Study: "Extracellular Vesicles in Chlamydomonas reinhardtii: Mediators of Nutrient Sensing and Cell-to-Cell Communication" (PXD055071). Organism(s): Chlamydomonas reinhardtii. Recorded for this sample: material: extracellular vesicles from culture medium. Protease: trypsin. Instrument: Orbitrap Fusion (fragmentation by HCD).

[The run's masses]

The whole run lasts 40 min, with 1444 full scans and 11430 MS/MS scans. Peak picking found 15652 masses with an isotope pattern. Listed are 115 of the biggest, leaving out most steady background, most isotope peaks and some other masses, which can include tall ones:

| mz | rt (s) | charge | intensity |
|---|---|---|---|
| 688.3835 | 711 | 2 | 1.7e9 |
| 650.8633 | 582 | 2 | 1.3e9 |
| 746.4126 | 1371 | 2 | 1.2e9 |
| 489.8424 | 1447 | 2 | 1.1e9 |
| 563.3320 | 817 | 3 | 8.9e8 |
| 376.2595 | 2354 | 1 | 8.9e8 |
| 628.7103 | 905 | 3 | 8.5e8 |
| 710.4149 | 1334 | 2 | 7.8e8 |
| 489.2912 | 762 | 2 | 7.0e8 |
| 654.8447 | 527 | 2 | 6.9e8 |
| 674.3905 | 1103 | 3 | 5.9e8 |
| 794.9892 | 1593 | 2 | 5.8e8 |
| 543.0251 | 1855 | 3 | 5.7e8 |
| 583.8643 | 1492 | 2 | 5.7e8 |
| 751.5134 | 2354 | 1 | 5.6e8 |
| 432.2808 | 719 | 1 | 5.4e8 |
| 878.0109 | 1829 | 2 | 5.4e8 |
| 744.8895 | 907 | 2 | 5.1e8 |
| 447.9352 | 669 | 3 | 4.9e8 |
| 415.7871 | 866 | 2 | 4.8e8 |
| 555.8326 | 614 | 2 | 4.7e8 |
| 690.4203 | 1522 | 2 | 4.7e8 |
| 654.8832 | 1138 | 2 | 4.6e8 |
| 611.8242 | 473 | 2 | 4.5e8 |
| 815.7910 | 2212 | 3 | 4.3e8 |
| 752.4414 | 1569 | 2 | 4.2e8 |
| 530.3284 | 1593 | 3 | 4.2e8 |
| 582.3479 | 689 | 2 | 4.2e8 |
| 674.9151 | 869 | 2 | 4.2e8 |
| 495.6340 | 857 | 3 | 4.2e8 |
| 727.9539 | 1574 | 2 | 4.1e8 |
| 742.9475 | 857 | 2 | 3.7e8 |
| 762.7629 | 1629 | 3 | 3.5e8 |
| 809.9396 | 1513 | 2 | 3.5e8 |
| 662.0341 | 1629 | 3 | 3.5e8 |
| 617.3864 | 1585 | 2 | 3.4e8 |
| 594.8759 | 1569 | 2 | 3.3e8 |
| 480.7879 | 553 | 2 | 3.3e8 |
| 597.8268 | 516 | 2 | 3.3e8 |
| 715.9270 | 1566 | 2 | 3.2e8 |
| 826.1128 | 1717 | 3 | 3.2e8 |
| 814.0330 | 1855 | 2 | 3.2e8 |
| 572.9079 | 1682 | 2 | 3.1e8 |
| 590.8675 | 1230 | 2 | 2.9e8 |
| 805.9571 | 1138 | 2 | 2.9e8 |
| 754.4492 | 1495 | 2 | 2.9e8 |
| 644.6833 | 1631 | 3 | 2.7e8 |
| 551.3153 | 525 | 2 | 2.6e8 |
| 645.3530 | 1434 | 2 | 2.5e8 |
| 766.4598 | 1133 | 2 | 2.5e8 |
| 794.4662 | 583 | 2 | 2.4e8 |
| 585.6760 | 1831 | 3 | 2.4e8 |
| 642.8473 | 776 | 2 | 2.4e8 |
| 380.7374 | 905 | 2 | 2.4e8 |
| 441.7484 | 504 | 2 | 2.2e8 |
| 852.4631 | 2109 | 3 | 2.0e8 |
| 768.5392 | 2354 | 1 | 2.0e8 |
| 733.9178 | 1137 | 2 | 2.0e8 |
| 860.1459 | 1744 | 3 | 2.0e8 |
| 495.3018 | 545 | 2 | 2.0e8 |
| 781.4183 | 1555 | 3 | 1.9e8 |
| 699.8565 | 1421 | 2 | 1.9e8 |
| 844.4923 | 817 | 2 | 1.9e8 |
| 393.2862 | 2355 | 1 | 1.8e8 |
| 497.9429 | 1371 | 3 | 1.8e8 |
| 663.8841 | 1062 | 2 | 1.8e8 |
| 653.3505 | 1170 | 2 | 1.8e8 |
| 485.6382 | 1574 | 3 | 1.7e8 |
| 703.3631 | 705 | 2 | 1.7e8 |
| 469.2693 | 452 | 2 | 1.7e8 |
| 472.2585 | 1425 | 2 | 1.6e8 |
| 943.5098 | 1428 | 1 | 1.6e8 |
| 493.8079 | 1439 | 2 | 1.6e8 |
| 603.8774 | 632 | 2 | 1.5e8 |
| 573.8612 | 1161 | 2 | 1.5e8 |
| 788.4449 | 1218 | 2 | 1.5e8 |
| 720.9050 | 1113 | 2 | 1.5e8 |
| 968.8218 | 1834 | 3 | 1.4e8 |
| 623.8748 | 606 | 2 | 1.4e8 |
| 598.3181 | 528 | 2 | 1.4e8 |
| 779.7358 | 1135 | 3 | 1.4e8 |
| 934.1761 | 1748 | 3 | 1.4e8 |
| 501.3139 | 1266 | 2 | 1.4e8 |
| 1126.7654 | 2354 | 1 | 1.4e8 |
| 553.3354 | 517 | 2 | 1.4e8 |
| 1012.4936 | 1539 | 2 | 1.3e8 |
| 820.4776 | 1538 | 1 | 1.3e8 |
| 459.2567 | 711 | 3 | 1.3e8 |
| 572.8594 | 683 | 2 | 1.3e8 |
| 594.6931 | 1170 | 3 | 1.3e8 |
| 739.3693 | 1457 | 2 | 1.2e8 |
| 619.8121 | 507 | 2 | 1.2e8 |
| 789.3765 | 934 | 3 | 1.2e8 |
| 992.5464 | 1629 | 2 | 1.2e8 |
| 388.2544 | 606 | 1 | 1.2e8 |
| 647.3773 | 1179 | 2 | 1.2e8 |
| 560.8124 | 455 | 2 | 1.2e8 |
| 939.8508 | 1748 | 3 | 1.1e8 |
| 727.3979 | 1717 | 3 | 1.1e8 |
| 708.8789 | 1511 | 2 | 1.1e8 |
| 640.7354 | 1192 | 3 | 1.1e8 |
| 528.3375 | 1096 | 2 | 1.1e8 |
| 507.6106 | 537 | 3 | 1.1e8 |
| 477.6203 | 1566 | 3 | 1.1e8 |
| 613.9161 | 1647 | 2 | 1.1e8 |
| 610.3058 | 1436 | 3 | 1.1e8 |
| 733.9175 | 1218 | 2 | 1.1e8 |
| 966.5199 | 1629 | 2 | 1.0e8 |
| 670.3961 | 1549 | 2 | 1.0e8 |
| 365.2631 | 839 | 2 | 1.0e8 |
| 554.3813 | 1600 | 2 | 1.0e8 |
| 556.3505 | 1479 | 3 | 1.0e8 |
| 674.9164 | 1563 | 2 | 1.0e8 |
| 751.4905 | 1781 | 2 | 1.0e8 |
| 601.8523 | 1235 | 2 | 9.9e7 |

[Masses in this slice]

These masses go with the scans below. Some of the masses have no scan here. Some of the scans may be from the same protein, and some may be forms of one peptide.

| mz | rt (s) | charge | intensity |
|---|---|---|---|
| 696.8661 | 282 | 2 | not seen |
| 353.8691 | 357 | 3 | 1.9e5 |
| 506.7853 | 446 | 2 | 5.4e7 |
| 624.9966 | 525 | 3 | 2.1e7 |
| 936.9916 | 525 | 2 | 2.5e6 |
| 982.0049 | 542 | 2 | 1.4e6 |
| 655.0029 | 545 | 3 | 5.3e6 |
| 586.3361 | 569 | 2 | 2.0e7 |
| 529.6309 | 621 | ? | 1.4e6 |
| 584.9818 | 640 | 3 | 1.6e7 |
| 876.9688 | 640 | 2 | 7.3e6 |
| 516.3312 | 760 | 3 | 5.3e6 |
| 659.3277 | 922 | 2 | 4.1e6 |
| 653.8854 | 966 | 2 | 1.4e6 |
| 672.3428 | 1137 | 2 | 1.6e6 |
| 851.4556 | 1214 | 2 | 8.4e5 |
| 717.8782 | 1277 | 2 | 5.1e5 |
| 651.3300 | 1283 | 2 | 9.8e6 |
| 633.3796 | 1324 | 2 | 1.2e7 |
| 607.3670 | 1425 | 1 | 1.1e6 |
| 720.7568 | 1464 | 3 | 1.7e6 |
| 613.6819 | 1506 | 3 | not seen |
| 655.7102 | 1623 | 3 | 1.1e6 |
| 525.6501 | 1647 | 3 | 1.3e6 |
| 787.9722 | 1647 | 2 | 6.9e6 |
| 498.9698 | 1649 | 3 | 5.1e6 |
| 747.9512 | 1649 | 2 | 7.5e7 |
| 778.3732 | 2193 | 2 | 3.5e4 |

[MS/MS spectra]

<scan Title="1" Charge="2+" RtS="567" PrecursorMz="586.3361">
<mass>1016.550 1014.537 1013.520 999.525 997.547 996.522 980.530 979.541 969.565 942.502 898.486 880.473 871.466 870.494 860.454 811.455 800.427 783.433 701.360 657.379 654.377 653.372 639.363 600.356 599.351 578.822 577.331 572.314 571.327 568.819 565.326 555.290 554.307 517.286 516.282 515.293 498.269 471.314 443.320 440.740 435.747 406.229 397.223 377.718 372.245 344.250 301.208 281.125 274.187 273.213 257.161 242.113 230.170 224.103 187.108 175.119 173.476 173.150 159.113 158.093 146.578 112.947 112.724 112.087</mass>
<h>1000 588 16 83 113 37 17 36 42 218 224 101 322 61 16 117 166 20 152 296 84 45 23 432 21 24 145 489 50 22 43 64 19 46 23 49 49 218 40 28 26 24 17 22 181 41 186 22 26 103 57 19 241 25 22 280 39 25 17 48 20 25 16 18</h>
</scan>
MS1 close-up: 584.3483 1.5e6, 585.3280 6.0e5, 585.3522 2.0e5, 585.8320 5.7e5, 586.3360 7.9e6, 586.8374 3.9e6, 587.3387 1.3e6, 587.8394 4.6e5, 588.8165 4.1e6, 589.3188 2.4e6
Fragment matches: 112.087 (Imm-R-NH3), 158.093 (y1-NH3), 159.113 (internal SV-CO), 175.119 (y1), 187.108 (internal SV), 224.103 (internal PGS-H2O), 230.170 (intact tag), 242.113 (internal PGS), 257.161 (y2-NH3), 273.213 (a1), 274.187 (y2), 301.208 (b1), 344.250 (a2), 372.245 (b2), 443.320 (a3), 471.314 (b3), 498.269 (y5-NH3), 515.293 (y5), 554.307 (y6-H2O), 555.290 (y6-NH3), 572.314 (y6), 577.331 (precursor-H2O 2+), 600.356 (b4), 639.363 (b5-H2O), 657.379 (b5), 701.360 (y7), 800.427 (y8), 811.455 (b7), 870.494 (a8), 871.466 (y9), 880.473 (b8-H2O), 898.486 (b8), 969.565 (a9), 979.541 (b9-H2O), 997.547 (b9)
Likeliest peptide: [+229.1629]-AAVEGPGSVR
Probability: 99%
Next best: none
Source protein: SAM domain-containing protein (CHLRE_16g687966v5, A0A2K3CW66)

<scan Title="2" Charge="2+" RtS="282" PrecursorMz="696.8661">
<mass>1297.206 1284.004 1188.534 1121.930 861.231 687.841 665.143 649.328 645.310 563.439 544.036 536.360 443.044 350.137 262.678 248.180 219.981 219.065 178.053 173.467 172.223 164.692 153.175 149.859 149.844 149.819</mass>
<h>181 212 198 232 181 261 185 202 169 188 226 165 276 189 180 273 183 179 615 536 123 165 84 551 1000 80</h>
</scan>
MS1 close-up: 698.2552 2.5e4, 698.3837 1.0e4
Fragment matches: -
Likeliest peptide: unknown

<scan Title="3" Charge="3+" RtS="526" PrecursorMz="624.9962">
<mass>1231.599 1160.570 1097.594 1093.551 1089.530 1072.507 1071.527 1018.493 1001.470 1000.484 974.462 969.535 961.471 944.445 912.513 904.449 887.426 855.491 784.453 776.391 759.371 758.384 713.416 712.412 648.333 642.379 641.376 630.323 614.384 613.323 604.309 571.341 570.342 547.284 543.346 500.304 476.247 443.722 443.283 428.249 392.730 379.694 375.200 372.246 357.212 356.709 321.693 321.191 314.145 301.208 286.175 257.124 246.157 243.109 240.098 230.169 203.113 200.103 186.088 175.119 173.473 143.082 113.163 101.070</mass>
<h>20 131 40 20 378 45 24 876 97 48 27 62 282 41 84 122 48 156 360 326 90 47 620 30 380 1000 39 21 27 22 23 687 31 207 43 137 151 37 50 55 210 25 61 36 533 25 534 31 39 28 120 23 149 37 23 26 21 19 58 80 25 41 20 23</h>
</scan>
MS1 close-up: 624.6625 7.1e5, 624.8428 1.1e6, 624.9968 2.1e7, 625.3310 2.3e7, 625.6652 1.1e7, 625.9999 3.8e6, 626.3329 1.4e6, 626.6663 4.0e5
Fragment matches: 101.070 (Imm-Q), 143.082 (internal AA), 175.119 (y1), 186.088 (internal GQ), 200.103 (internal AAG), 230.169 (intact tag), 243.109 (internal GGQ), 246.157 (y2), 257.124 (internal QQ), 301.208 (b1), 314.145 (internal GQQ), 372.246 (b2), 375.200 (y3), 379.694 (y7-H2O 2+), 443.283 (b3), 443.722 (y8-H2O 2+), 476.247 (y4), 500.304 (b4), 543.346 (a5), 547.284 (y5), 571.341 (b5), 614.384 (a6), 630.323 (y6-H2O), 642.379 (b6), 648.333 (y6), 713.416 (b7), 758.384 (y7-H2O), 759.371 (y7-NH3), 776.391 (y7), 784.453 (b8), 855.491 (b9), 887.426 (y8-NH3), 904.449 (y8), 912.513 (b10), 944.445 (y9-NH3), 961.471 (y9), 969.535 (b11), 1000.484 (y10-H2O), 1001.470 (y10-NH3), 1018.493 (y10), 1071.527 (y11-H2O), 1072.507 (y11-NH3), 1089.530 (y11), 1097.594 (b12), 1160.570 (y12), 1231.599 (y13)
Likeliest peptide: [+229.1629]-AAAGAAAAAGGQQTATEAR
Probability: 99%
Next best: none
Source protein: SAM domain-containing protein (CHLRE_16g687966v5, A0A2K3CW66)

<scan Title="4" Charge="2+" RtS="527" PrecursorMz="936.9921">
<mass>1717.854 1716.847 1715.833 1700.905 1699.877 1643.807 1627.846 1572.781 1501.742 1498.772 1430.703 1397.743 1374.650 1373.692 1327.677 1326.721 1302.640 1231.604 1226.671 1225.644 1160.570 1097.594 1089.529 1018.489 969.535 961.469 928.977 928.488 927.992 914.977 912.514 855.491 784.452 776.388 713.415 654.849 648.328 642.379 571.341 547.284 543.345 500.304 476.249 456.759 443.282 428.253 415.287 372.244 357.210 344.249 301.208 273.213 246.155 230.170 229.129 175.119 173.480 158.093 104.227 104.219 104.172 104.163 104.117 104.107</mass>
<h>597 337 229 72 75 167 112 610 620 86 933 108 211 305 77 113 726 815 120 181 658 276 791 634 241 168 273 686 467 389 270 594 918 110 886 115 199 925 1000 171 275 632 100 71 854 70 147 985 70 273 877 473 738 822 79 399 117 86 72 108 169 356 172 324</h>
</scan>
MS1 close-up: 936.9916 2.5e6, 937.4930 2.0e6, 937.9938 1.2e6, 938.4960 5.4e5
Same neutral mass as scan 3, at another charge and at about the same time. Recurring here: scan 3's y5, y6, y7, y9, y10, y11, y12 and y13.
Fragment matches: 158.093 (y1-NH3), 175.119 (y1), 229.129 (y2-NH3), 230.170 (intact tag), 246.155 (y2), 273.213 (a1), 301.208 (b1), 344.249 (a2), 372.244 (b2), 415.287 (a3), 443.282 (b3), 476.249 (y4), 500.304 (b4), 543.345 (a5), 547.284 (y5), 571.341 (b5), 642.379 (b6), 648.328 (y6), 713.415 (b7), 776.388 (y7), 784.452 (b8), 855.491 (b9), 912.514 (b10), 927.992 (precursor-H2O 2+), 928.488 (precursor-NH3 2+), 961.469 (y9), 969.535 (b11), 1018.489 (y10), 1089.529 (y11), 1097.594 (b12), 1160.570 (y12), 1225.644 (b13), 1231.604 (y13), 1302.640 (y14), 1373.692 (y15), 1397.743 (b15), 1430.703 (y16), 1498.772 (b16), 1501.742 (y17), 1572.781 (y18), 1627.846 (b17)
Likeliest peptide: [+229.1629]-AAAGAAAAAGGQQTATEAR
Probability: 99%
Next best: none
Source protein: SAM domain-containing protein (CHLRE_16g687966v5, A0A2K3CW66)

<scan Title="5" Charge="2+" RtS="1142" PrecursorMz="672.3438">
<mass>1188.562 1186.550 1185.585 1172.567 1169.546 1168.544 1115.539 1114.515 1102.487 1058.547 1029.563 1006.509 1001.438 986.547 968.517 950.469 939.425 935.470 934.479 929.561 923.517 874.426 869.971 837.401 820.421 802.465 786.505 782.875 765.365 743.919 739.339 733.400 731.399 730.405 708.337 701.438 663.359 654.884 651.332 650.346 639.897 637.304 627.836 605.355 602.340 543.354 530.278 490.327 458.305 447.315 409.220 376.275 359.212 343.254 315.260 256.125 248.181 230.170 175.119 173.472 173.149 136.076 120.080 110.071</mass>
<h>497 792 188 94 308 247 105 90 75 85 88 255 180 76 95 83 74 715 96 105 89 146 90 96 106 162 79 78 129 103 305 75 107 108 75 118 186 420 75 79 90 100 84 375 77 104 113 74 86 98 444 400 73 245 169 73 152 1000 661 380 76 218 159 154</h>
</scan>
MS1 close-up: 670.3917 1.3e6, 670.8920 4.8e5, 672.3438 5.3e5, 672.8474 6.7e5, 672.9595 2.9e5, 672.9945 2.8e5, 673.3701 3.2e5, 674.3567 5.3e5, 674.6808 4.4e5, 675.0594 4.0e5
Fragment matches: 120.080 (Imm-F), 136.076 (Imm-Y), 175.119 (y1), 230.170 (intact tag), 315.260 (a1), 343.254 (b1), 409.220 (y3), 490.327 (b2), 605.355 (b3), 733.400 (b4), 739.339 (y6), 935.470 (b6), 1001.438 (y8), 1006.509 (b7)
Likeliest peptide: [+229.1629]-LFDQSDAYR
Probability: 99%
Next best: none
Source protein: DNA-directed RNA polymerase subunit beta (CHLRE_02g075150v5, A0A2K3E045)

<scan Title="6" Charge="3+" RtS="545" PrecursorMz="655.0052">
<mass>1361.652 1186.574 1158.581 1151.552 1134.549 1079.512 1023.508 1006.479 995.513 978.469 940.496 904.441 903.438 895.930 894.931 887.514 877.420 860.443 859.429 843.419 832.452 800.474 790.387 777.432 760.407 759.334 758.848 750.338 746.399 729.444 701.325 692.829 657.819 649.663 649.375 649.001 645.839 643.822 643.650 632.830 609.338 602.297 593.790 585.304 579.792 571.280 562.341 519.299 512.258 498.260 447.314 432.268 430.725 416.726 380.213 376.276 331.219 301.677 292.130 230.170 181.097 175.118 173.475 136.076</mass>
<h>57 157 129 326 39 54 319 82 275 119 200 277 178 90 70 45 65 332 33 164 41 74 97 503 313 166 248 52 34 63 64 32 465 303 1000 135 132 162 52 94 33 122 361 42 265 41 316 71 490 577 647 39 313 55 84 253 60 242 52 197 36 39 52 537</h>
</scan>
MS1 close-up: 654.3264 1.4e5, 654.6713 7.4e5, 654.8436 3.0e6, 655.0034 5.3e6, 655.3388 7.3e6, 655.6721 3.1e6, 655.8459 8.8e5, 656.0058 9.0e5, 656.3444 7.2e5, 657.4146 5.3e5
Fragment matches: 136.076 (Imm-Y), 230.170 (intact tag), 292.130 (internal YQ), 301.677 (b3 2+), 376.276 (y1), 380.213 (y5-H2O 2+), 430.725 (b6 2+), 447.314 (y2), 512.258 (b7 2+), 562.341 (y3), 593.790 (b8 2+), 649.001 (precursor-H2O 3+), 649.375 (y4), 657.819 (b9 2+), 746.399 (b5), 750.338 (b11-NH3 2+), 758.848 (b11 2+), 760.407 (y5-NH3), 777.432 (y5), 832.452 (a6), 843.419 (b6-NH3), 860.443 (b6), 940.496 (y6), 995.513 (a7), 1006.479 (b7-NH3), 1023.508 (b7), 1158.581 (a8), 1186.574 (b8), 1361.652 (y10)
Likeliest peptide: [+229.1629]-RTDSGNYYQSDAK[+229.1629]
Probability: 99%
Next best: none
Source protein: Uncharacterized protein (CHLRE_13g577352v5, A0A2K3D081)
Looks chimeric with: [+229.1629]-TTSPIASC[+57.0215]SR (2+, m/z 654.84): 175.118 (y1), 432.268 (b2), 519.299 (b3), 790.387 (y7), 800.474 (b6), 877.420 (y8), 978.469 (y9)

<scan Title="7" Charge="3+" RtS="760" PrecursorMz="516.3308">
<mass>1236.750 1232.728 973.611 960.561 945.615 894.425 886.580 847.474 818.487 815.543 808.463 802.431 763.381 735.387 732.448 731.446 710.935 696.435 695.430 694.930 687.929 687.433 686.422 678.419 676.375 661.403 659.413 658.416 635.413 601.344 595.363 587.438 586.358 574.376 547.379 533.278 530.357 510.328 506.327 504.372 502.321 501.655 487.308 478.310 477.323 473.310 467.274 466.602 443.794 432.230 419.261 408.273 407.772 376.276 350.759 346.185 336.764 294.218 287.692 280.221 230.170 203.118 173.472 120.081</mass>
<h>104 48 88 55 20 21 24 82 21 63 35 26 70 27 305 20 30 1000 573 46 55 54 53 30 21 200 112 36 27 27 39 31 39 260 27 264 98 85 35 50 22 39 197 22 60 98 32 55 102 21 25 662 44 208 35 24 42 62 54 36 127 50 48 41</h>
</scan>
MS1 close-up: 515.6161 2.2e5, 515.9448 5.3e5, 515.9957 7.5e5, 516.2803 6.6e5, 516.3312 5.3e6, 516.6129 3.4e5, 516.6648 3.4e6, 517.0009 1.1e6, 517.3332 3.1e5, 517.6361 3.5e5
Fragment matches: 230.170 (intact tag), 287.692 (y3 2+), 294.218 (b1 2+), 350.759 (b2 2+), 376.276 (y1), 408.273 (b3 2+), 443.794 (b4 2+), 477.323 (y2), 487.308 (b5 2+), 510.328 (precursor-H2O 3+), 574.376 (y3), 586.358 (b7 2+), 661.403 (y4), 732.448 (y5), 815.543 (b3), 847.474 (y6), 886.580 (b4), 945.615 (a5), 960.561 (y7), 973.611 (b5)
Likeliest peptide: [+229.1629]-K[+229.1629]IDASPTK[+229.1629]
Probability: 99%
Next best: none
Source protein: SAM domain-containing protein (CHLRE_16g687966v5, A0A2K3CW66)

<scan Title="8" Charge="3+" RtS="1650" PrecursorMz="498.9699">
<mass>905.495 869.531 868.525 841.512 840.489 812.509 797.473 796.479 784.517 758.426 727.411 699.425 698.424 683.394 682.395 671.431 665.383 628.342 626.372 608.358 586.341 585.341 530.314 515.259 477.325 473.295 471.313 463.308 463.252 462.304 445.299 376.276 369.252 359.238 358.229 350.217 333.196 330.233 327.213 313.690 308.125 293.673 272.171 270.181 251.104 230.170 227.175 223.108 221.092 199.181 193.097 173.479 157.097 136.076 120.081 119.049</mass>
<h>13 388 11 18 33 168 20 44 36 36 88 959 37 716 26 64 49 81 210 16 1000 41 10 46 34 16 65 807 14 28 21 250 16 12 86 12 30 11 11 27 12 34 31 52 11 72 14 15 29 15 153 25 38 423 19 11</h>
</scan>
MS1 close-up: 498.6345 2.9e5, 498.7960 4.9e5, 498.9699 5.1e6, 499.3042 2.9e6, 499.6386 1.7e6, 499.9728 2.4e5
Fragment matches: 136.076 (Imm-Y), 193.097 (internal GY-CO), 199.181 (internal LL-CO), 221.092 (internal GY), 223.108 (internal YS-CO), 227.175 (internal LL), 230.170 (intact tag), 251.104 (internal YS), 308.125 (internal GYS), 313.690 (y3 2+), 330.233 (a1), 333.196 (y4-H2O 2+), 358.229 (b1), 376.276 (y1), 445.299 (y2-H2O), 463.308 (y2), 471.313 (b2), 586.341 (b3), 608.358 (y3-H2O), 626.372 (y3), 665.383 (y4-H2O), 671.431 (a4), 682.395 (b4-NH3), 683.394 (y4), 699.425 (b4), 784.517 (a5), 796.479 (y5), 812.509 (b5), 869.531 (b6)
Likeliest peptide: [+229.1629]-QLDLLGYSK[+229.1629]
Probability: 99%
Next best: none
Source protein: Uncharacterized protein (CHLRE_13g577352v5, A0A2K3D081)

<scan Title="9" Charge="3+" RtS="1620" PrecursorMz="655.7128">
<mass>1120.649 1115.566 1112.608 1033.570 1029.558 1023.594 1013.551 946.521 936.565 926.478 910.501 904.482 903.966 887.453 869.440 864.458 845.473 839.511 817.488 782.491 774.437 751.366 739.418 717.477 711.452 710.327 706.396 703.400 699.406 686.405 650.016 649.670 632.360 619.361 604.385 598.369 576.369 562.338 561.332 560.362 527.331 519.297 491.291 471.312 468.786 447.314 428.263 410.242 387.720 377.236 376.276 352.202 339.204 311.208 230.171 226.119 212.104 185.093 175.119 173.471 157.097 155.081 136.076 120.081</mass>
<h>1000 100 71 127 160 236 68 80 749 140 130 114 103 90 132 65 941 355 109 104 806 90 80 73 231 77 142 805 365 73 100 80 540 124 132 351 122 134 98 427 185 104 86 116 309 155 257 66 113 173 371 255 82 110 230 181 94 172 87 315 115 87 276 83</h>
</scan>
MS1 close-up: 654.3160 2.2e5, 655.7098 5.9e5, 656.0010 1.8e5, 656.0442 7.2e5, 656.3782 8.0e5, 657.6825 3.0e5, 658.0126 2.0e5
Fragment matches: 120.081 (Imm-F), 155.081 (internal PG), 157.097 (internal VG), 175.119 (y1), 185.093 (internal PS), 226.119 (internal PGA), 230.171 (intact tag), 339.204 (internal PGAI), 377.236 (b1), 410.242 (internal PGAIA), 428.263 (y4), 468.786 (y10 2+), 527.331 (y5), 598.369 (y6), 632.360 (b4), 703.400 (b5), 711.452 (y7), 774.437 (b6), 782.491 (y8), 839.511 (y9), 845.473 (b7), 936.565 (y10), 1023.594 (y11), 1029.558 (b9), 1120.649 (y12)
Likeliest peptide: [+229.1629]-FPSAAAAPSPGAIAVGPVR
Probability: 99%
Next best: none
Source protein: Pherophorin domain-containing protein (CHLRE_06g258950v5, A0A2K3DMJ1)

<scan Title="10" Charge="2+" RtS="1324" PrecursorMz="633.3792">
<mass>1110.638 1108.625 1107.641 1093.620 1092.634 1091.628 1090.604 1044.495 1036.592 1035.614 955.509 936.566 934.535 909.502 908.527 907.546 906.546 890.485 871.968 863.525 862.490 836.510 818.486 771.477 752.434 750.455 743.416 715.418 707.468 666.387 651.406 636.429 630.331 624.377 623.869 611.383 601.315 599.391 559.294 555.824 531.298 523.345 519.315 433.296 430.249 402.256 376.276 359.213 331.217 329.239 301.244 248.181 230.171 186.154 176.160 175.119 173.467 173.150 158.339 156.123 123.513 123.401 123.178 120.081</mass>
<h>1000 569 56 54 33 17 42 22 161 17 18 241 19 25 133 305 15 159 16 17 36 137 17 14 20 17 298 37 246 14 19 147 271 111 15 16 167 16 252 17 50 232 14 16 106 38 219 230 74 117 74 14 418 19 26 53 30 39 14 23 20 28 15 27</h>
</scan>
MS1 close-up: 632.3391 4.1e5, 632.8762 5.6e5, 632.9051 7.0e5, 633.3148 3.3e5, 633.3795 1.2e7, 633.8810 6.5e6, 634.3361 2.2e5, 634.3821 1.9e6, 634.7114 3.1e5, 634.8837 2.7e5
Fragment matches: 120.081 (Imm-F), 230.171 (intact tag), 331.217 (a1), 359.213 (b1), 376.276 (y1), 402.256 (a2), 430.249 (b2), 523.345 (y2), 531.298 (a3), 559.294 (b3), 624.377 (precursor-H2O 2+), 630.331 (b4), 636.429 (y3), 707.468 (y4), 715.418 (a5), 743.416 (b5), 836.510 (y5), 862.490 (a6), 890.485 (b6), 907.546 (y6)
Likeliest peptide: [+229.1629]-EAEALFK[+229.1629]
Probability: 90%
Next best: none
Source protein: SAM domain-containing protein (CHLRE_16g687966v5, A0A2K3CW66)

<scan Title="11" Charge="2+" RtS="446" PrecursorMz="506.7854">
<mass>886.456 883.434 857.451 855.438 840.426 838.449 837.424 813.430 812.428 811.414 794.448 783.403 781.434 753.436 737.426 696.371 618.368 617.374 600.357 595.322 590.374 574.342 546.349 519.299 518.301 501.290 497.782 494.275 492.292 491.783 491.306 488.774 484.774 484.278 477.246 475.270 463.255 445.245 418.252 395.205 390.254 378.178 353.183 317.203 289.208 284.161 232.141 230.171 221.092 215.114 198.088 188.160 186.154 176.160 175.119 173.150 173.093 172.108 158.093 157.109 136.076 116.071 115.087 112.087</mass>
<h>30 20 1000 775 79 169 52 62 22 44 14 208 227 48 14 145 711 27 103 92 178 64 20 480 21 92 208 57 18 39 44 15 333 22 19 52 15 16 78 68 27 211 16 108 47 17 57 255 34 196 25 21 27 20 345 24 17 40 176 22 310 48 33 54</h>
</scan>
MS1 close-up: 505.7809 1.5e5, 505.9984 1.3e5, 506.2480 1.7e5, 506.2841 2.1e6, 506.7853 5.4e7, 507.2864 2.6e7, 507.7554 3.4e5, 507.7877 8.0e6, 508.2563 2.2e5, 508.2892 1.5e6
Fragment matches: 112.087 (Imm-R-NH3), 136.076 (Imm-Y), 157.109 (y1-H2O), 158.093 (y1-NH3), 175.119 (y1), 215.114 (y2-NH3), 221.092 (internal YG), 230.171 (intact tag), 232.141 (y2), 289.208 (a1), 317.203 (b1), 378.178 (y3-NH3), 390.254 (a2), 395.205 (y3), 418.252 (b2), 477.246 (y4-NH3), 491.306 (a3), 494.275 (y4), 497.782 (precursor-H2O 2+), 501.290 (b3-H2O), 519.299 (b3), 590.374 (a4), 595.322 (y5), 600.357 (b4-H2O), 618.368 (b4), 696.371 (y6), 753.436 (a5), 781.434 (b5), 838.449 (b6)
Likeliest peptide: [+229.1629]-STTVYGR
Probability: 99%
Next best: none
Source protein: Uncharacterized protein (CHLRE_13g577352v5, A0A2K3D081)

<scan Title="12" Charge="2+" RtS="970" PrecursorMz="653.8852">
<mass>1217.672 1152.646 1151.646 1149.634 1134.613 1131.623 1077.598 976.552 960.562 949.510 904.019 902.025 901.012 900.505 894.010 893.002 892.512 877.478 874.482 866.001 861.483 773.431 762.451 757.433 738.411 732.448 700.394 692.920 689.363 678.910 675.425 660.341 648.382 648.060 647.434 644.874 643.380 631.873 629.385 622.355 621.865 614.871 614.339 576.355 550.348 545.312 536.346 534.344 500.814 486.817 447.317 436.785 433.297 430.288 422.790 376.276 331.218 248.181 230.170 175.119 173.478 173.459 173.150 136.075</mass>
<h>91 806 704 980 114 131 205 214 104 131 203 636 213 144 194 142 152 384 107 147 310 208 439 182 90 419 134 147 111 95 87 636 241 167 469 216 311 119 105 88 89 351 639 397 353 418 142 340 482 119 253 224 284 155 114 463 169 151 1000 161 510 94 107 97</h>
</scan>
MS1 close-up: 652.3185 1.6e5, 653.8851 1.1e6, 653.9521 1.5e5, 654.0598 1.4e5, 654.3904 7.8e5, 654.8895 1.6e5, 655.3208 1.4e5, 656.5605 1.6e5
Fragment matches: 230.170 (intact tag), 331.218 (b1), 376.276 (y1), 430.288 (b2), 433.297 (y2), 534.344 (y3), 545.312 (b3), 644.874 (precursor-H2O 2+), 647.434 (y4), 660.341 (b4), 762.451 (y5), 773.431 (b5), 874.482 (b6), 877.478 (y6), 976.552 (y7)
Likeliest peptide: [+229.1629]-TVDDITGK[+229.1629]
Probability: 99%
Next best: none
Source protein: T-complex protein 1 subunit alpha (CHLRE_10g439100v5, A8IIP9)
Looks chimeric with: [+229.1629]-K[+229.1629]GVEQVEGVEAK[+229.1629] (3+, m/z 654.06): 576.355 (y3), 675.425 (y4), 732.448 (y5), 861.483 (y6), 960.562 (y7)

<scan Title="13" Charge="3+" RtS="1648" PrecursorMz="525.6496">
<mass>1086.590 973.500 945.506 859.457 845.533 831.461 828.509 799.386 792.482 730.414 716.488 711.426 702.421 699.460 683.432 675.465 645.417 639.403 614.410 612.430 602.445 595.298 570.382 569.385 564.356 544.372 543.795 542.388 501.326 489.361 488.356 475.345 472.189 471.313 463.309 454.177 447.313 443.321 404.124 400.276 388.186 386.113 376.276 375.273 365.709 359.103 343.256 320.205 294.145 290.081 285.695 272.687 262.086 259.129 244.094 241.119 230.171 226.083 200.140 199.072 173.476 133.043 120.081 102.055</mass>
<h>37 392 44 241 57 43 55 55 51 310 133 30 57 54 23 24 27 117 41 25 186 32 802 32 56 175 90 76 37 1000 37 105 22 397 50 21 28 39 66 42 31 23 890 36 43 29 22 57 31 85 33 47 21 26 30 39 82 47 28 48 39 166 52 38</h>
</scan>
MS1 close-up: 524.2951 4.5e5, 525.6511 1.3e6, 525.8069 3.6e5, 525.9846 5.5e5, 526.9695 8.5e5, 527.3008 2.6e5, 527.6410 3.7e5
Fragment matches: 102.055 (Imm-E), 133.043 (Imm-C(cam)), 226.083 (internal EN-H2O), 230.171 (intact tag), 244.094 (internal EN), 262.086 (internal C[+57.0215]E-CO), 290.081 (internal C[+57.0215]E), 343.256 (b1), 376.276 (y1), 386.113 (internal C[+57.0215]EN-H2O), 400.276 (b2), 404.124 (internal C[+57.0215]EN), 443.321 (a3), 471.313 (b3), 489.361 (y2), 542.388 (a4), 570.382 (b4), 602.445 (y3), 699.460 (y4-NH3), 702.421 (a5), 716.488 (y4), 730.414 (b5), 828.509 (y5-NH3), 831.461 (a6), 845.533 (y5), 859.457 (b6), 945.506 (a7), 973.500 (b7), 1086.590 (b8)
Likeliest peptide: [+229.1629]-LGAVC[+57.0215]ENLLK[+229.1629]
Probability: 99%
Next best: none
Source protein: SAM domain-containing protein (CHLRE_16g687966v5, A0A2K3CW66)

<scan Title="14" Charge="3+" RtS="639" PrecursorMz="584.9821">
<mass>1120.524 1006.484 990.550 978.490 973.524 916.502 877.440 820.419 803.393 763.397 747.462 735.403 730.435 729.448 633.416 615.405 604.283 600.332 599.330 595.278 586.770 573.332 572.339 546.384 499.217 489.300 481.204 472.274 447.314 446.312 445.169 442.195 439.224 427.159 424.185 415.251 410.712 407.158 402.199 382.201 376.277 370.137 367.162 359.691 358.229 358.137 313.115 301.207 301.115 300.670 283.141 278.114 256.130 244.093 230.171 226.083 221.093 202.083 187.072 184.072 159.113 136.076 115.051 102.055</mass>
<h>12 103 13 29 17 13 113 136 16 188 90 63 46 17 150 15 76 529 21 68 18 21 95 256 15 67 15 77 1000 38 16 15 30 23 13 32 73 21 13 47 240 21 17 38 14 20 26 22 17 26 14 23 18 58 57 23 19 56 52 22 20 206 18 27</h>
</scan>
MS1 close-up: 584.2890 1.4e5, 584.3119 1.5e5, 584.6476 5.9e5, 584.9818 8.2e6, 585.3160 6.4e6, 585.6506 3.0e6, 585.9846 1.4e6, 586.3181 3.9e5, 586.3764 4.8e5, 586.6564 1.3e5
Fragment matches: 102.055 (Imm-E), 115.051 (internal GG), 136.076 (Imm-Y), 184.072 (internal NS-H2O), 187.072 (internal GE), 202.083 (internal NS), 221.093 (internal YG), 226.083 (internal EN-H2O), 230.171 (intact tag), 244.093 (internal EN), 278.114 (internal YGG), 301.115 (internal GEN), 301.207 (b1), 358.137 (internal GGEN), 358.229 (b2), 376.277 (y1), 407.158 (internal YGGE), 415.251 (b3), 447.314 (y2), 472.274 (b4), 546.384 (y3), 572.339 (a5), 600.332 (b5), 615.405 (y4-H2O), 633.416 (y4), 729.448 (y5-H2O), 730.435 (y5-NH3), 735.403 (a6), 747.462 (y5), 763.397 (b6), 803.393 (b7-NH3), 820.419 (b7), 877.440 (b8), 916.502 (y7-NH3), 973.524 (y8-NH3), 978.490 (a9), 990.550 (y8), 1006.484 (b9), 1120.524 (b10)
Likeliest peptide: [+229.1629]-AGGGQYGGENSVAK[+229.1629]
Probability: 99%
Next best: none
Source protein: Uncharacterized protein (CHLRE_13g577352v5, A0A2K3D081)

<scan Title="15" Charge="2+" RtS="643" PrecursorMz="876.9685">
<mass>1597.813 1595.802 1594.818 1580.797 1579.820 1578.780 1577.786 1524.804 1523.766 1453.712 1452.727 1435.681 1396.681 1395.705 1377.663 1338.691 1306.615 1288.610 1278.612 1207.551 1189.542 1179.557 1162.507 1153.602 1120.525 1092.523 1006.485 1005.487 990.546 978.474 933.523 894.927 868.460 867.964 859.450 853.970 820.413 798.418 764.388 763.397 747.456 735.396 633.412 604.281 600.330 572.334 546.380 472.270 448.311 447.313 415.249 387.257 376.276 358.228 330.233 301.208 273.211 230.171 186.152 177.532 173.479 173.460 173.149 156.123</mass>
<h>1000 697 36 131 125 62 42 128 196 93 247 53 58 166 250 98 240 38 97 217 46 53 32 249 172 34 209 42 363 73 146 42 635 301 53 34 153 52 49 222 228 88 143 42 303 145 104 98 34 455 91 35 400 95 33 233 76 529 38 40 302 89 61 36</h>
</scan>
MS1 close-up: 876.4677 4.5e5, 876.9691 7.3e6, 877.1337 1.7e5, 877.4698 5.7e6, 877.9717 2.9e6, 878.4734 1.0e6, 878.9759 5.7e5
Same neutral mass as scan 14, at another charge and at about the same time. The peaks in common include that scan's b9, b10, y1, y2, y3, y4, y5 and y8.
Fragment matches: 230.171 (intact tag), 273.211 (a1), 301.208 (b1), 330.233 (a2), 358.228 (b2), 376.276 (y1), 387.257 (a3), 415.249 (b3), 447.313 (y2), 472.270 (b4), 546.380 (y3), 572.334 (a5), 600.330 (b5), 633.412 (y4), 735.396 (a6), 747.456 (y5), 763.397 (b6), 820.413 (b7), 867.964 (precursor-H2O 2+), 868.460 (precursor-NH3 2+), 933.523 (y7), 990.546 (y8), 1006.485 (b9), 1092.523 (a10), 1120.525 (b10), 1153.602 (y9), 1179.557 (a11), 1189.542 (b11-H2O), 1207.551 (b11), 1288.610 (b12-H2O), 1306.615 (b12), 1338.691 (y11), 1377.663 (b13), 1395.705 (y12), 1452.727 (y13)
Likeliest peptide: [+229.1629]-AGGGQYGGENSVAK[+229.1629]
Probability: 99%
Next best: none
Source protein: Uncharacterized protein (CHLRE_13g577352v5, A0A2K3D081)

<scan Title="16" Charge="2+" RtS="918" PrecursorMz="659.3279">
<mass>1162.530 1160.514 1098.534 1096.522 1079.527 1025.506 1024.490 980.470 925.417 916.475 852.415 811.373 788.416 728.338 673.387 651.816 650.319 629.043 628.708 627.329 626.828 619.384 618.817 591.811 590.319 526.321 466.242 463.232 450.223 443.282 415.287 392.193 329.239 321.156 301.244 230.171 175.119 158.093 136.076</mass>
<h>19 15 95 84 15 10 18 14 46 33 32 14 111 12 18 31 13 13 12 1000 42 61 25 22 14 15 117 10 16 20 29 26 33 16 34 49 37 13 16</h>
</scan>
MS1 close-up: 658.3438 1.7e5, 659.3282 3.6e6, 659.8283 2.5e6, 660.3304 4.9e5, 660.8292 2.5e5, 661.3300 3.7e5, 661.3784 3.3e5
Fragment matches: 136.076 (Imm-Y), 158.093 (y1-NH3), 175.119 (y1), 230.171 (intact tag), 301.244 (a1), 321.156 (y2-NH3), 329.239 (b1), 415.287 (a2), 443.282 (b2), 466.242 (y3), 526.321 (b3-CH4SO), 590.319 (b3), 627.329 (precursor-CH4SO 2+), 650.319 (precursor-H2O 2+), 673.387 (b4-CH4SO), 728.338 (y5), 788.416 (b5-CH4SO), 811.373 (y6-CH4SO), 852.415 (b5), 916.475 (b6-CH4SO), 925.417 (y7-CH4SO), 980.470 (b6)
Likeliest peptide: [+229.1629]-VNM[+15.9949]FDQYR
Probability: 99%
Next best: none
Source protein: Uncharacterized protein (CHLRE_13g577352v5, A0A2K3D081)

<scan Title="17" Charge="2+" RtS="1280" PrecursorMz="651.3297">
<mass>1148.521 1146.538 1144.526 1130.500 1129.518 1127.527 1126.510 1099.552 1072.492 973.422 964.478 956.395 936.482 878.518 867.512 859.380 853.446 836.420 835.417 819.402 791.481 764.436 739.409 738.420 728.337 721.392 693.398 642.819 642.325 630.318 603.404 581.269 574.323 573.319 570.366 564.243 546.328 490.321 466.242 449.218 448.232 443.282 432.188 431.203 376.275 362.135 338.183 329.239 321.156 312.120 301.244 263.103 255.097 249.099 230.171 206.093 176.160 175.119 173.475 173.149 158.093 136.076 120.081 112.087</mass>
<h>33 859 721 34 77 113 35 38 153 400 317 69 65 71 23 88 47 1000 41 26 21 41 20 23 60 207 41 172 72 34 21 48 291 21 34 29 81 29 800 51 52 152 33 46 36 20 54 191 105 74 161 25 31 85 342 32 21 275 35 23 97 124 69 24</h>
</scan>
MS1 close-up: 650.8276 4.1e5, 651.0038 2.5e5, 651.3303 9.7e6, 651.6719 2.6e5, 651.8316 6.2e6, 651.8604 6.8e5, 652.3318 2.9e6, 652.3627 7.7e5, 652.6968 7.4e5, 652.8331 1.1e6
Against scan 16, the neutral mass is about 16.00 Da lighter. The peaks in common include that scan's b1, b2, y1, y3 and y5. Shifted by that mass: scan 16's b3 to 574.323, b5 to 836.420, b6 to 964.478.
Fragment matches: 112.087 (Imm-R-NH3), 120.081 (Imm-F), 136.076 (Imm-Y), 158.093 (y1-NH3), 175.119 (y1), 230.171 (intact tag), 263.103 (internal FD), 301.244 (a1), 321.156 (y2-NH3), 329.239 (b1), 338.183 (y2), 443.282 (b2), 448.232 (y3-H2O), 449.218 (y3-NH3), 466.242 (y3), 546.328 (a3), 564.243 (y4-NH3), 574.323 (b3), 581.269 (y4), 642.325 (precursor-H2O 2+), 642.819 (precursor-NH3 2+), 693.398 (a4), 721.392 (b4), 728.337 (y5), 836.420 (b5), 859.380 (y6), 936.482 (a6), 956.395 (y7-NH3), 964.478 (b6), 973.422 (y7)
Likeliest peptide: [+229.1629]-VNMFDQYR
Probability: 99%
Next best: none
Source protein: Uncharacterized protein (CHLRE_13g577352v5, A0A2K3D081)

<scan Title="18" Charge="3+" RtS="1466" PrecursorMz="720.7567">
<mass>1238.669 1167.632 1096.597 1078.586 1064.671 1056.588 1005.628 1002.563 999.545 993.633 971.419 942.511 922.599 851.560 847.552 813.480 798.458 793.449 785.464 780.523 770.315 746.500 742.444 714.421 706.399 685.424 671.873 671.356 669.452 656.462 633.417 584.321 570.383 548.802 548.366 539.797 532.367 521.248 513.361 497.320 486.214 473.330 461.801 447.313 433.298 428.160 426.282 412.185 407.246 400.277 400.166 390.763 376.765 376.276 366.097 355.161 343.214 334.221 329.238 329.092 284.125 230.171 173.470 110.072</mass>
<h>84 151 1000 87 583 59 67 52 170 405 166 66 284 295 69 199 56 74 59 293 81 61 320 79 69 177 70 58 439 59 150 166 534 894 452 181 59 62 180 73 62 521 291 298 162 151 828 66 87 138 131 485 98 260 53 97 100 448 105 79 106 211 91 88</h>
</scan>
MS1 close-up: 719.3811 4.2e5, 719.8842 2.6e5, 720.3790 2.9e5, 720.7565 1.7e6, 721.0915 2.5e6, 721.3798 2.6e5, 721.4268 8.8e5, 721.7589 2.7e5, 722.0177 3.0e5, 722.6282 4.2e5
Fragment matches: 110.072 (Imm-H), 230.171 (intact tag), 284.125 (internal PGE), 329.238 (b1), 343.214 (y4 2+), 355.161 (internal APGE), 376.276 (y1), 400.277 (b2), 407.246 (y6 2+), 412.185 (internal PGEAG), 447.313 (y2), 513.361 (b3), 539.797 (y9-H2O 2+), 548.366 (y3), 548.802 (y9 2+), 570.383 (b4), 584.321 (y10 2+), 685.424 (y4), 742.444 (y5), 780.523 (b6), 813.480 (y6), 851.560 (b7), 922.599 (b8), 993.633 (b9), 999.545 (y8), 1064.671 (b10), 1078.586 (y9-H2O), 1096.597 (y9), 1167.632 (y10), 1238.669 (y11)
Likeliest peptide: [+229.1629]-VALGPLAAAAPGEAGHTAK[+229.1629]
Probability: 99%
Next best: none
Source protein: SAM domain-containing protein (CHLRE_16g687966v5, A0A2K3CW66)

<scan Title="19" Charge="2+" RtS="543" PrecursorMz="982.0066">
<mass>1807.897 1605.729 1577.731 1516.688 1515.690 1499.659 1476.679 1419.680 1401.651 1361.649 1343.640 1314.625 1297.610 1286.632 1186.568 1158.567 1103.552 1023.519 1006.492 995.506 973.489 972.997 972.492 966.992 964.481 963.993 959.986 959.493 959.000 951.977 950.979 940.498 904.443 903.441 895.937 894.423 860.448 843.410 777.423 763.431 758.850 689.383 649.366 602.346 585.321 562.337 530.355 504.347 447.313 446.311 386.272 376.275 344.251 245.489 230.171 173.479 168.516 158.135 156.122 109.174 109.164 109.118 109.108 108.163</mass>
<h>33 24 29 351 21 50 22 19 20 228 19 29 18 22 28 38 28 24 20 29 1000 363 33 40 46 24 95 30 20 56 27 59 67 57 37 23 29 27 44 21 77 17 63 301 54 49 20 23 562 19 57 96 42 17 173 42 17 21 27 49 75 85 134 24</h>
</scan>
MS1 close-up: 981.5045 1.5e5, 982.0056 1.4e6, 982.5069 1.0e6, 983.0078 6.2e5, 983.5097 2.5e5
The same neutral mass as scan 6, in a different charge state and at about the same time. The peaks in common include that scan's b11 2+, y1, y2, y3, y4, y5, y6 and y10.
Fragment matches: 230.171 (intact tag), 376.275 (y1), 386.272 (b1), 447.313 (y2), 562.337 (y3), 585.321 (b3-NH3), 602.346 (b3), 649.366 (y4), 689.383 (b4), 758.850 (b11 2+), 777.423 (y5), 843.410 (b6-NH3), 860.448 (b6), 940.498 (y6), 972.997 (precursor-H2O 2+), 973.489 (precursor-NH3 2+), 995.506 (a7), 1006.492 (b7-NH3), 1023.519 (b7), 1103.552 (y7), 1158.567 (a8), 1186.568 (b8), 1286.632 (a9), 1297.610 (b9-NH3), 1314.625 (b9), 1343.640 (y10-H2O), 1361.649 (y10), 1401.651 (b10), 1476.679 (y11), 1499.659 (b11-NH3), 1516.688 (b11), 1577.731 (y12)
Likeliest peptide: [+229.1629]-RTDSGNYYQSDAK[+229.1629]
Probability: 90%
Next best: none
Source protein: Uncharacterized protein (CHLRE_13g577352v5, A0A2K3D081)

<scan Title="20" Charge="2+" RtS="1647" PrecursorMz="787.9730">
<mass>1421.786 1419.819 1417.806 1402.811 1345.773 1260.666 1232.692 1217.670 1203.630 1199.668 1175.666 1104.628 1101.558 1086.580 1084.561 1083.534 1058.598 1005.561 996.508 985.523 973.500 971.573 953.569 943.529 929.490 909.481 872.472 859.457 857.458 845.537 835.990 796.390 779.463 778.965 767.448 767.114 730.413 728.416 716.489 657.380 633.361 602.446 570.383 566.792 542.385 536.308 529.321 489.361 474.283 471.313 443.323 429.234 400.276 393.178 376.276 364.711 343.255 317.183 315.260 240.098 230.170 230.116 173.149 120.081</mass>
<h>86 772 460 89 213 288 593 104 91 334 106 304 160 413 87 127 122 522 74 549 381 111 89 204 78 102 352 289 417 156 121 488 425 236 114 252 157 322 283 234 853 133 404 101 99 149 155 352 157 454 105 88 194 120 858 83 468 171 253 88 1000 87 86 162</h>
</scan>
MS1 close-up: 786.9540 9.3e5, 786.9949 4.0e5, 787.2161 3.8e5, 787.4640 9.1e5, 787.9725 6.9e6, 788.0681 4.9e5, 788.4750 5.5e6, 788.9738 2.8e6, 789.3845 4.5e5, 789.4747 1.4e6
Same neutral mass as scan 13, in a different charge state and at about the same time. Recurring here: scan 13's b6, b7, b8, y1, y2, y3, y4 and y5.
Fragment matches: 230.170 (intact tag), 315.260 (a1), 343.255 (b1), 376.276 (y1), 400.276 (b2), 443.323 (a3), 471.313 (b3), 489.361 (y2), 542.385 (a4), 570.383 (b4), 602.446 (y3), 716.489 (y4), 730.413 (b5), 778.965 (precursor-H2O 2+), 779.463 (precursor-NH3 2+), 845.537 (y5), 859.457 (b6), 973.500 (b7), 1005.561 (y6), 1086.580 (b8), 1104.628 (y7), 1175.666 (y8), 1199.668 (b9), 1232.692 (y9)
Likeliest peptide: [+229.1629]-LGAVC[+57.0215]ENLLK[+229.1629]
Probability: 99%
Next best: none
Source protein: SAM domain-containing protein (CHLRE_16g687966v5, A0A2K3CW66)

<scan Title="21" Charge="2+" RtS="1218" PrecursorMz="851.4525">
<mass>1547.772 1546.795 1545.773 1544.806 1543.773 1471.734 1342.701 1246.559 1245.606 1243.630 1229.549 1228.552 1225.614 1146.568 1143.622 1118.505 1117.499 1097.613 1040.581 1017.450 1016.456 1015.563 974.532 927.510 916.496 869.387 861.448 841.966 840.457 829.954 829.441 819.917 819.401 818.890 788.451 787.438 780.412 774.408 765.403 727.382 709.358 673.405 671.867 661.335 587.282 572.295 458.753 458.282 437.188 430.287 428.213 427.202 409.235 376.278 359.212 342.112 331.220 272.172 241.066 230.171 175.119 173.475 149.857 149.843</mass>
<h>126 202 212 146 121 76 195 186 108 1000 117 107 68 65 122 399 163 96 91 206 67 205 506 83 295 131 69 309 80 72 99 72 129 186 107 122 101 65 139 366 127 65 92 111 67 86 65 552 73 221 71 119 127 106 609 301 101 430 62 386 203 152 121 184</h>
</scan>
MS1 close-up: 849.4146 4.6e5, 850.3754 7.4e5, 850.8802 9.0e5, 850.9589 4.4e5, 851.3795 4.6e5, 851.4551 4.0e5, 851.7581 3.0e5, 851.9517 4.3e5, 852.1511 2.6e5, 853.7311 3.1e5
Fragment matches: 175.119 (y1), 230.171 (intact tag), 331.220 (a1), 359.212 (b1), 430.287 (a2), 458.282 (b2), 587.282 (y6-NH3), 661.335 (y7), 709.358 (b5-H2O), 727.382 (b5), 774.408 (y8), 840.457 (b6), 841.966 (precursor-H2O 2+), 861.448 (y9), 927.510 (b7), 974.532 (y10), 1040.581 (b8), 1097.613 (b9), 1146.568 (y12), 1225.614 (y13-H2O), 1243.630 (y13), 1342.701 (y14)
Likeliest peptide: [+229.1629]-EVPGDLSLGPGSSTR isolated at M+1
Probability: 90%
Next best: none
Source protein: Guanylate cyclase domain-containing protein (CHLRE_03g156850v5, A0A2K3DW30)

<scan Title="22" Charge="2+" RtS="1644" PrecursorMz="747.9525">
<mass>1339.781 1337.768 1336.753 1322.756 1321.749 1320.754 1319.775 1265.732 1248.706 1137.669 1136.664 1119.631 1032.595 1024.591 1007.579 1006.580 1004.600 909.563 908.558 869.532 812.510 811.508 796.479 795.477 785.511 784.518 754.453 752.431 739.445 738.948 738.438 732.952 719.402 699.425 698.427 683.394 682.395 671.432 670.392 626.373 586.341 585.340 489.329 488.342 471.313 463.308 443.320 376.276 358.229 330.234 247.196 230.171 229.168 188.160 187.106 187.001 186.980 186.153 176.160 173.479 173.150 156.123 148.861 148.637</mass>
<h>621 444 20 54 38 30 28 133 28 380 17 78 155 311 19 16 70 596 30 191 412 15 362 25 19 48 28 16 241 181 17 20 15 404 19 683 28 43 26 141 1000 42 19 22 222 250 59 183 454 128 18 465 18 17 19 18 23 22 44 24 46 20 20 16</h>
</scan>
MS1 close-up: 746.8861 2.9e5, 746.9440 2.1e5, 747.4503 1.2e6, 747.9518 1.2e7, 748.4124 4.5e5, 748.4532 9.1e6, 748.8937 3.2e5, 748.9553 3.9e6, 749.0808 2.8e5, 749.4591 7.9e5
The same neutral mass as scan 8, in a different charge state and at about the same time. Shared peaks include that scan's b4, b5, b6, y1, y2, y3, y4 and y5.
Fragment matches: 230.171 (intact tag), 330.234 (a1), 358.229 (b1), 376.276 (y1), 443.320 (a2), 463.308 (y2), 471.313 (b2), 586.341 (b3), 626.373 (y3), 671.432 (a4), 682.395 (b4-NH3), 683.394 (y4), 699.425 (b4), 738.948 (precursor-H2O 2+), 739.445 (precursor-NH3 2+), 784.518 (a5), 795.477 (b5-NH3), 796.479 (y5), 812.510 (b5), 869.532 (b6), 909.563 (y6), 1004.600 (a7), 1006.580 (y7-H2O), 1007.579 (y7-H2O M+1), 1024.591 (y7), 1032.595 (b7), 1119.631 (b8), 1137.669 (y8)
Likeliest peptide: [+229.1629]-QLDLLGYSK[+229.1629]
Probability: 99%
Next best: none
Source protein: Uncharacterized protein (CHLRE_13g577352v5, A0A2K3D081)

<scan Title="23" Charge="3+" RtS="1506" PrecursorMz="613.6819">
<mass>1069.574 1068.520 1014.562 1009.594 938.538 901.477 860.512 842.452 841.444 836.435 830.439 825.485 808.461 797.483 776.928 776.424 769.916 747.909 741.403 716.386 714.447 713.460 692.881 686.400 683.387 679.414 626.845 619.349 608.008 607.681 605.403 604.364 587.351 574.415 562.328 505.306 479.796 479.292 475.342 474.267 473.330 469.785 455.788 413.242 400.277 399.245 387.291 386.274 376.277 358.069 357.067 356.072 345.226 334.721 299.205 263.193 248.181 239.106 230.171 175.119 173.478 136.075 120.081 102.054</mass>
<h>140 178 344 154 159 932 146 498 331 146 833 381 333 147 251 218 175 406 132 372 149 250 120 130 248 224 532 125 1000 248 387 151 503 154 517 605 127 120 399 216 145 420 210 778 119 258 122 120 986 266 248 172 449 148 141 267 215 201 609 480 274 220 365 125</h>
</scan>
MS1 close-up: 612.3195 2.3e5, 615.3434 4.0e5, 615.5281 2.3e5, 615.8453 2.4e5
Fragment matches: 102.054 (Imm-E), 175.119 (y1), 230.171 (intact tag), 345.226 (y3), 386.274 (b1), 413.242 (b6 2+), 469.785 (b7 2+), 474.267 (y4), 505.306 (b8 2+), 562.328 (b9 2+), 587.351 (y5), 607.681 (precursor-H2O 3+), 608.008 (precursor-NH3 3+), 626.845 (b10 2+), 679.414 (b5-NH3), 683.387 (b11 2+), 716.386 (y6), 747.909 (b12 2+), 776.424 (b13 2+), 776.928 (b13 2+ M+1), 797.483 (a6), 808.461 (b6-NH3), 825.485 (b6), 830.439 (y7), 901.477 (y8), 1009.594 (b8), 1014.562 (y9)
Likeliest peptide: [+229.1629]-RPAAAELANELEGIR
Probability: 99%
Next best: none
Source protein: Protein kinase domain-containing protein (CHLRE_07g349000v5, A0A2K3DL53)

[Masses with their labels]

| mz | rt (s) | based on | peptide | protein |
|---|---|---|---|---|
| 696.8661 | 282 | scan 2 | unknown | - |
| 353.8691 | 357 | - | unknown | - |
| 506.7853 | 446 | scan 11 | [+229.1629]-STTVYGR | Uncharacterized protein (A0A2K3D081) |
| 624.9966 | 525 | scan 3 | [+229.1629]-AAAGAAAAAGGQQTATEAR | SAM domain-containing protein (A0A2K3CW66) |
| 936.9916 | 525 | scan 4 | [+229.1629]-AAAGAAAAAGGQQTATEAR | SAM domain-containing protein (A0A2K3CW66) |
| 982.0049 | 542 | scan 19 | [+229.1629]-RTDSGNYYQSDAK[+229.1629] | Uncharacterized protein (A0A2K3D081) |
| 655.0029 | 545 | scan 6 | [+229.1629]-RTDSGNYYQSDAK[+229.1629] | Uncharacterized protein (A0A2K3D081) |
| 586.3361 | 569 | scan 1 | [+229.1629]-AAVEGPGSVR | SAM domain-containing protein (A0A2K3CW66) |
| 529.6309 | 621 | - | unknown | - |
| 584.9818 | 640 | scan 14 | [+229.1629]-AGGGQYGGENSVAK[+229.1629] | Uncharacterized protein (A0A2K3D081) |
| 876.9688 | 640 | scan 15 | [+229.1629]-AGGGQYGGENSVAK[+229.1629] | Uncharacterized protein (A0A2K3D081) |
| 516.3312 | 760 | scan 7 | [+229.1629]-K[+229.1629]IDASPTK[+229.1629] | SAM domain-containing protein (A0A2K3CW66) |
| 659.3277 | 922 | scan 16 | [+229.1629]-VNM[+15.9949]FDQYR | Uncharacterized protein (A0A2K3D081) |
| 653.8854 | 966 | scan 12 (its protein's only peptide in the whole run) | [+229.1629]-TVDDITGK[+229.1629] | T-complex protein 1 subunit alpha (A8IIP9) (rests on one peptide) |
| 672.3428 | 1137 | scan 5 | [+229.1629]-LFDQSDAYR | DNA-directed RNA polymerase subunit beta (A0A2K3E045) |
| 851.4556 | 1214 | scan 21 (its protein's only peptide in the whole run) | [+229.1629]-EVPGDLSLGPGSSTR isolated at M+1 | Guanylate cyclase domain-containing protein (A0A2K3DW30) (rests on one peptide) |
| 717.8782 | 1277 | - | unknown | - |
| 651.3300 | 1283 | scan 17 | [+229.1629]-VNMFDQYR | Uncharacterized protein (A0A2K3D081) |
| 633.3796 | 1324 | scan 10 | [+229.1629]-EAEALFK[+229.1629] | SAM domain-containing protein (A0A2K3CW66) |
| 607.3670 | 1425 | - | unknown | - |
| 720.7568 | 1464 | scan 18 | [+229.1629]-VALGPLAAAAPGEAGHTAK[+229.1629] | SAM domain-containing protein (A0A2K3CW66) |
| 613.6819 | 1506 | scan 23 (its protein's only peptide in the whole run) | [+229.1629]-RPAAAELANELEGIR | Protein kinase domain-containing protein (A0A2K3DL53) (rests on one peptide) |
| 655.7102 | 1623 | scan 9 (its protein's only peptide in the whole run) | [+229.1629]-FPSAAAAPSPGAIAVGPVR | Pherophorin domain-containing protein (A0A2K3DMJ1) (rests on one peptide) |
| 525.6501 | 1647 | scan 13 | [+229.1629]-LGAVC[+57.0215]ENLLK[+229.1629] | SAM domain-containing protein (A0A2K3CW66) |
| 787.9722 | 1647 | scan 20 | [+229.1629]-LGAVC[+57.0215]ENLLK[+229.1629] | SAM domain-containing protein (A0A2K3CW66) |
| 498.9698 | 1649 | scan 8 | [+229.1629]-QLDLLGYSK[+229.1629] | Uncharacterized protein (A0A2K3D081) |
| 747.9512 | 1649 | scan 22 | [+229.1629]-QLDLLGYSK[+229.1629] | Uncharacterized protein (A0A2K3D081) |
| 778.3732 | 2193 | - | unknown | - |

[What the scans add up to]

- Scans 1, 3, 4, 7, 10, 13, 18 and 20: 6 peptides of SAM domain-containing protein (CHLRE_16g687966v5, A0A2K3CW66). These scans cover residues 537-546, 719-737, 892-910, 986-1003 and 1071-1077 of its 1307 residues.
- Scans 6, 8, 11, 14, 15, 16, 17, 19 and 22: 5 peptides of Uncharacterized protein (CHLRE_13g577352v5, A0A2K3D081). These scans cover residues 536-550, 607-619, 623-631 and 1422-1435 of its 1765 residues.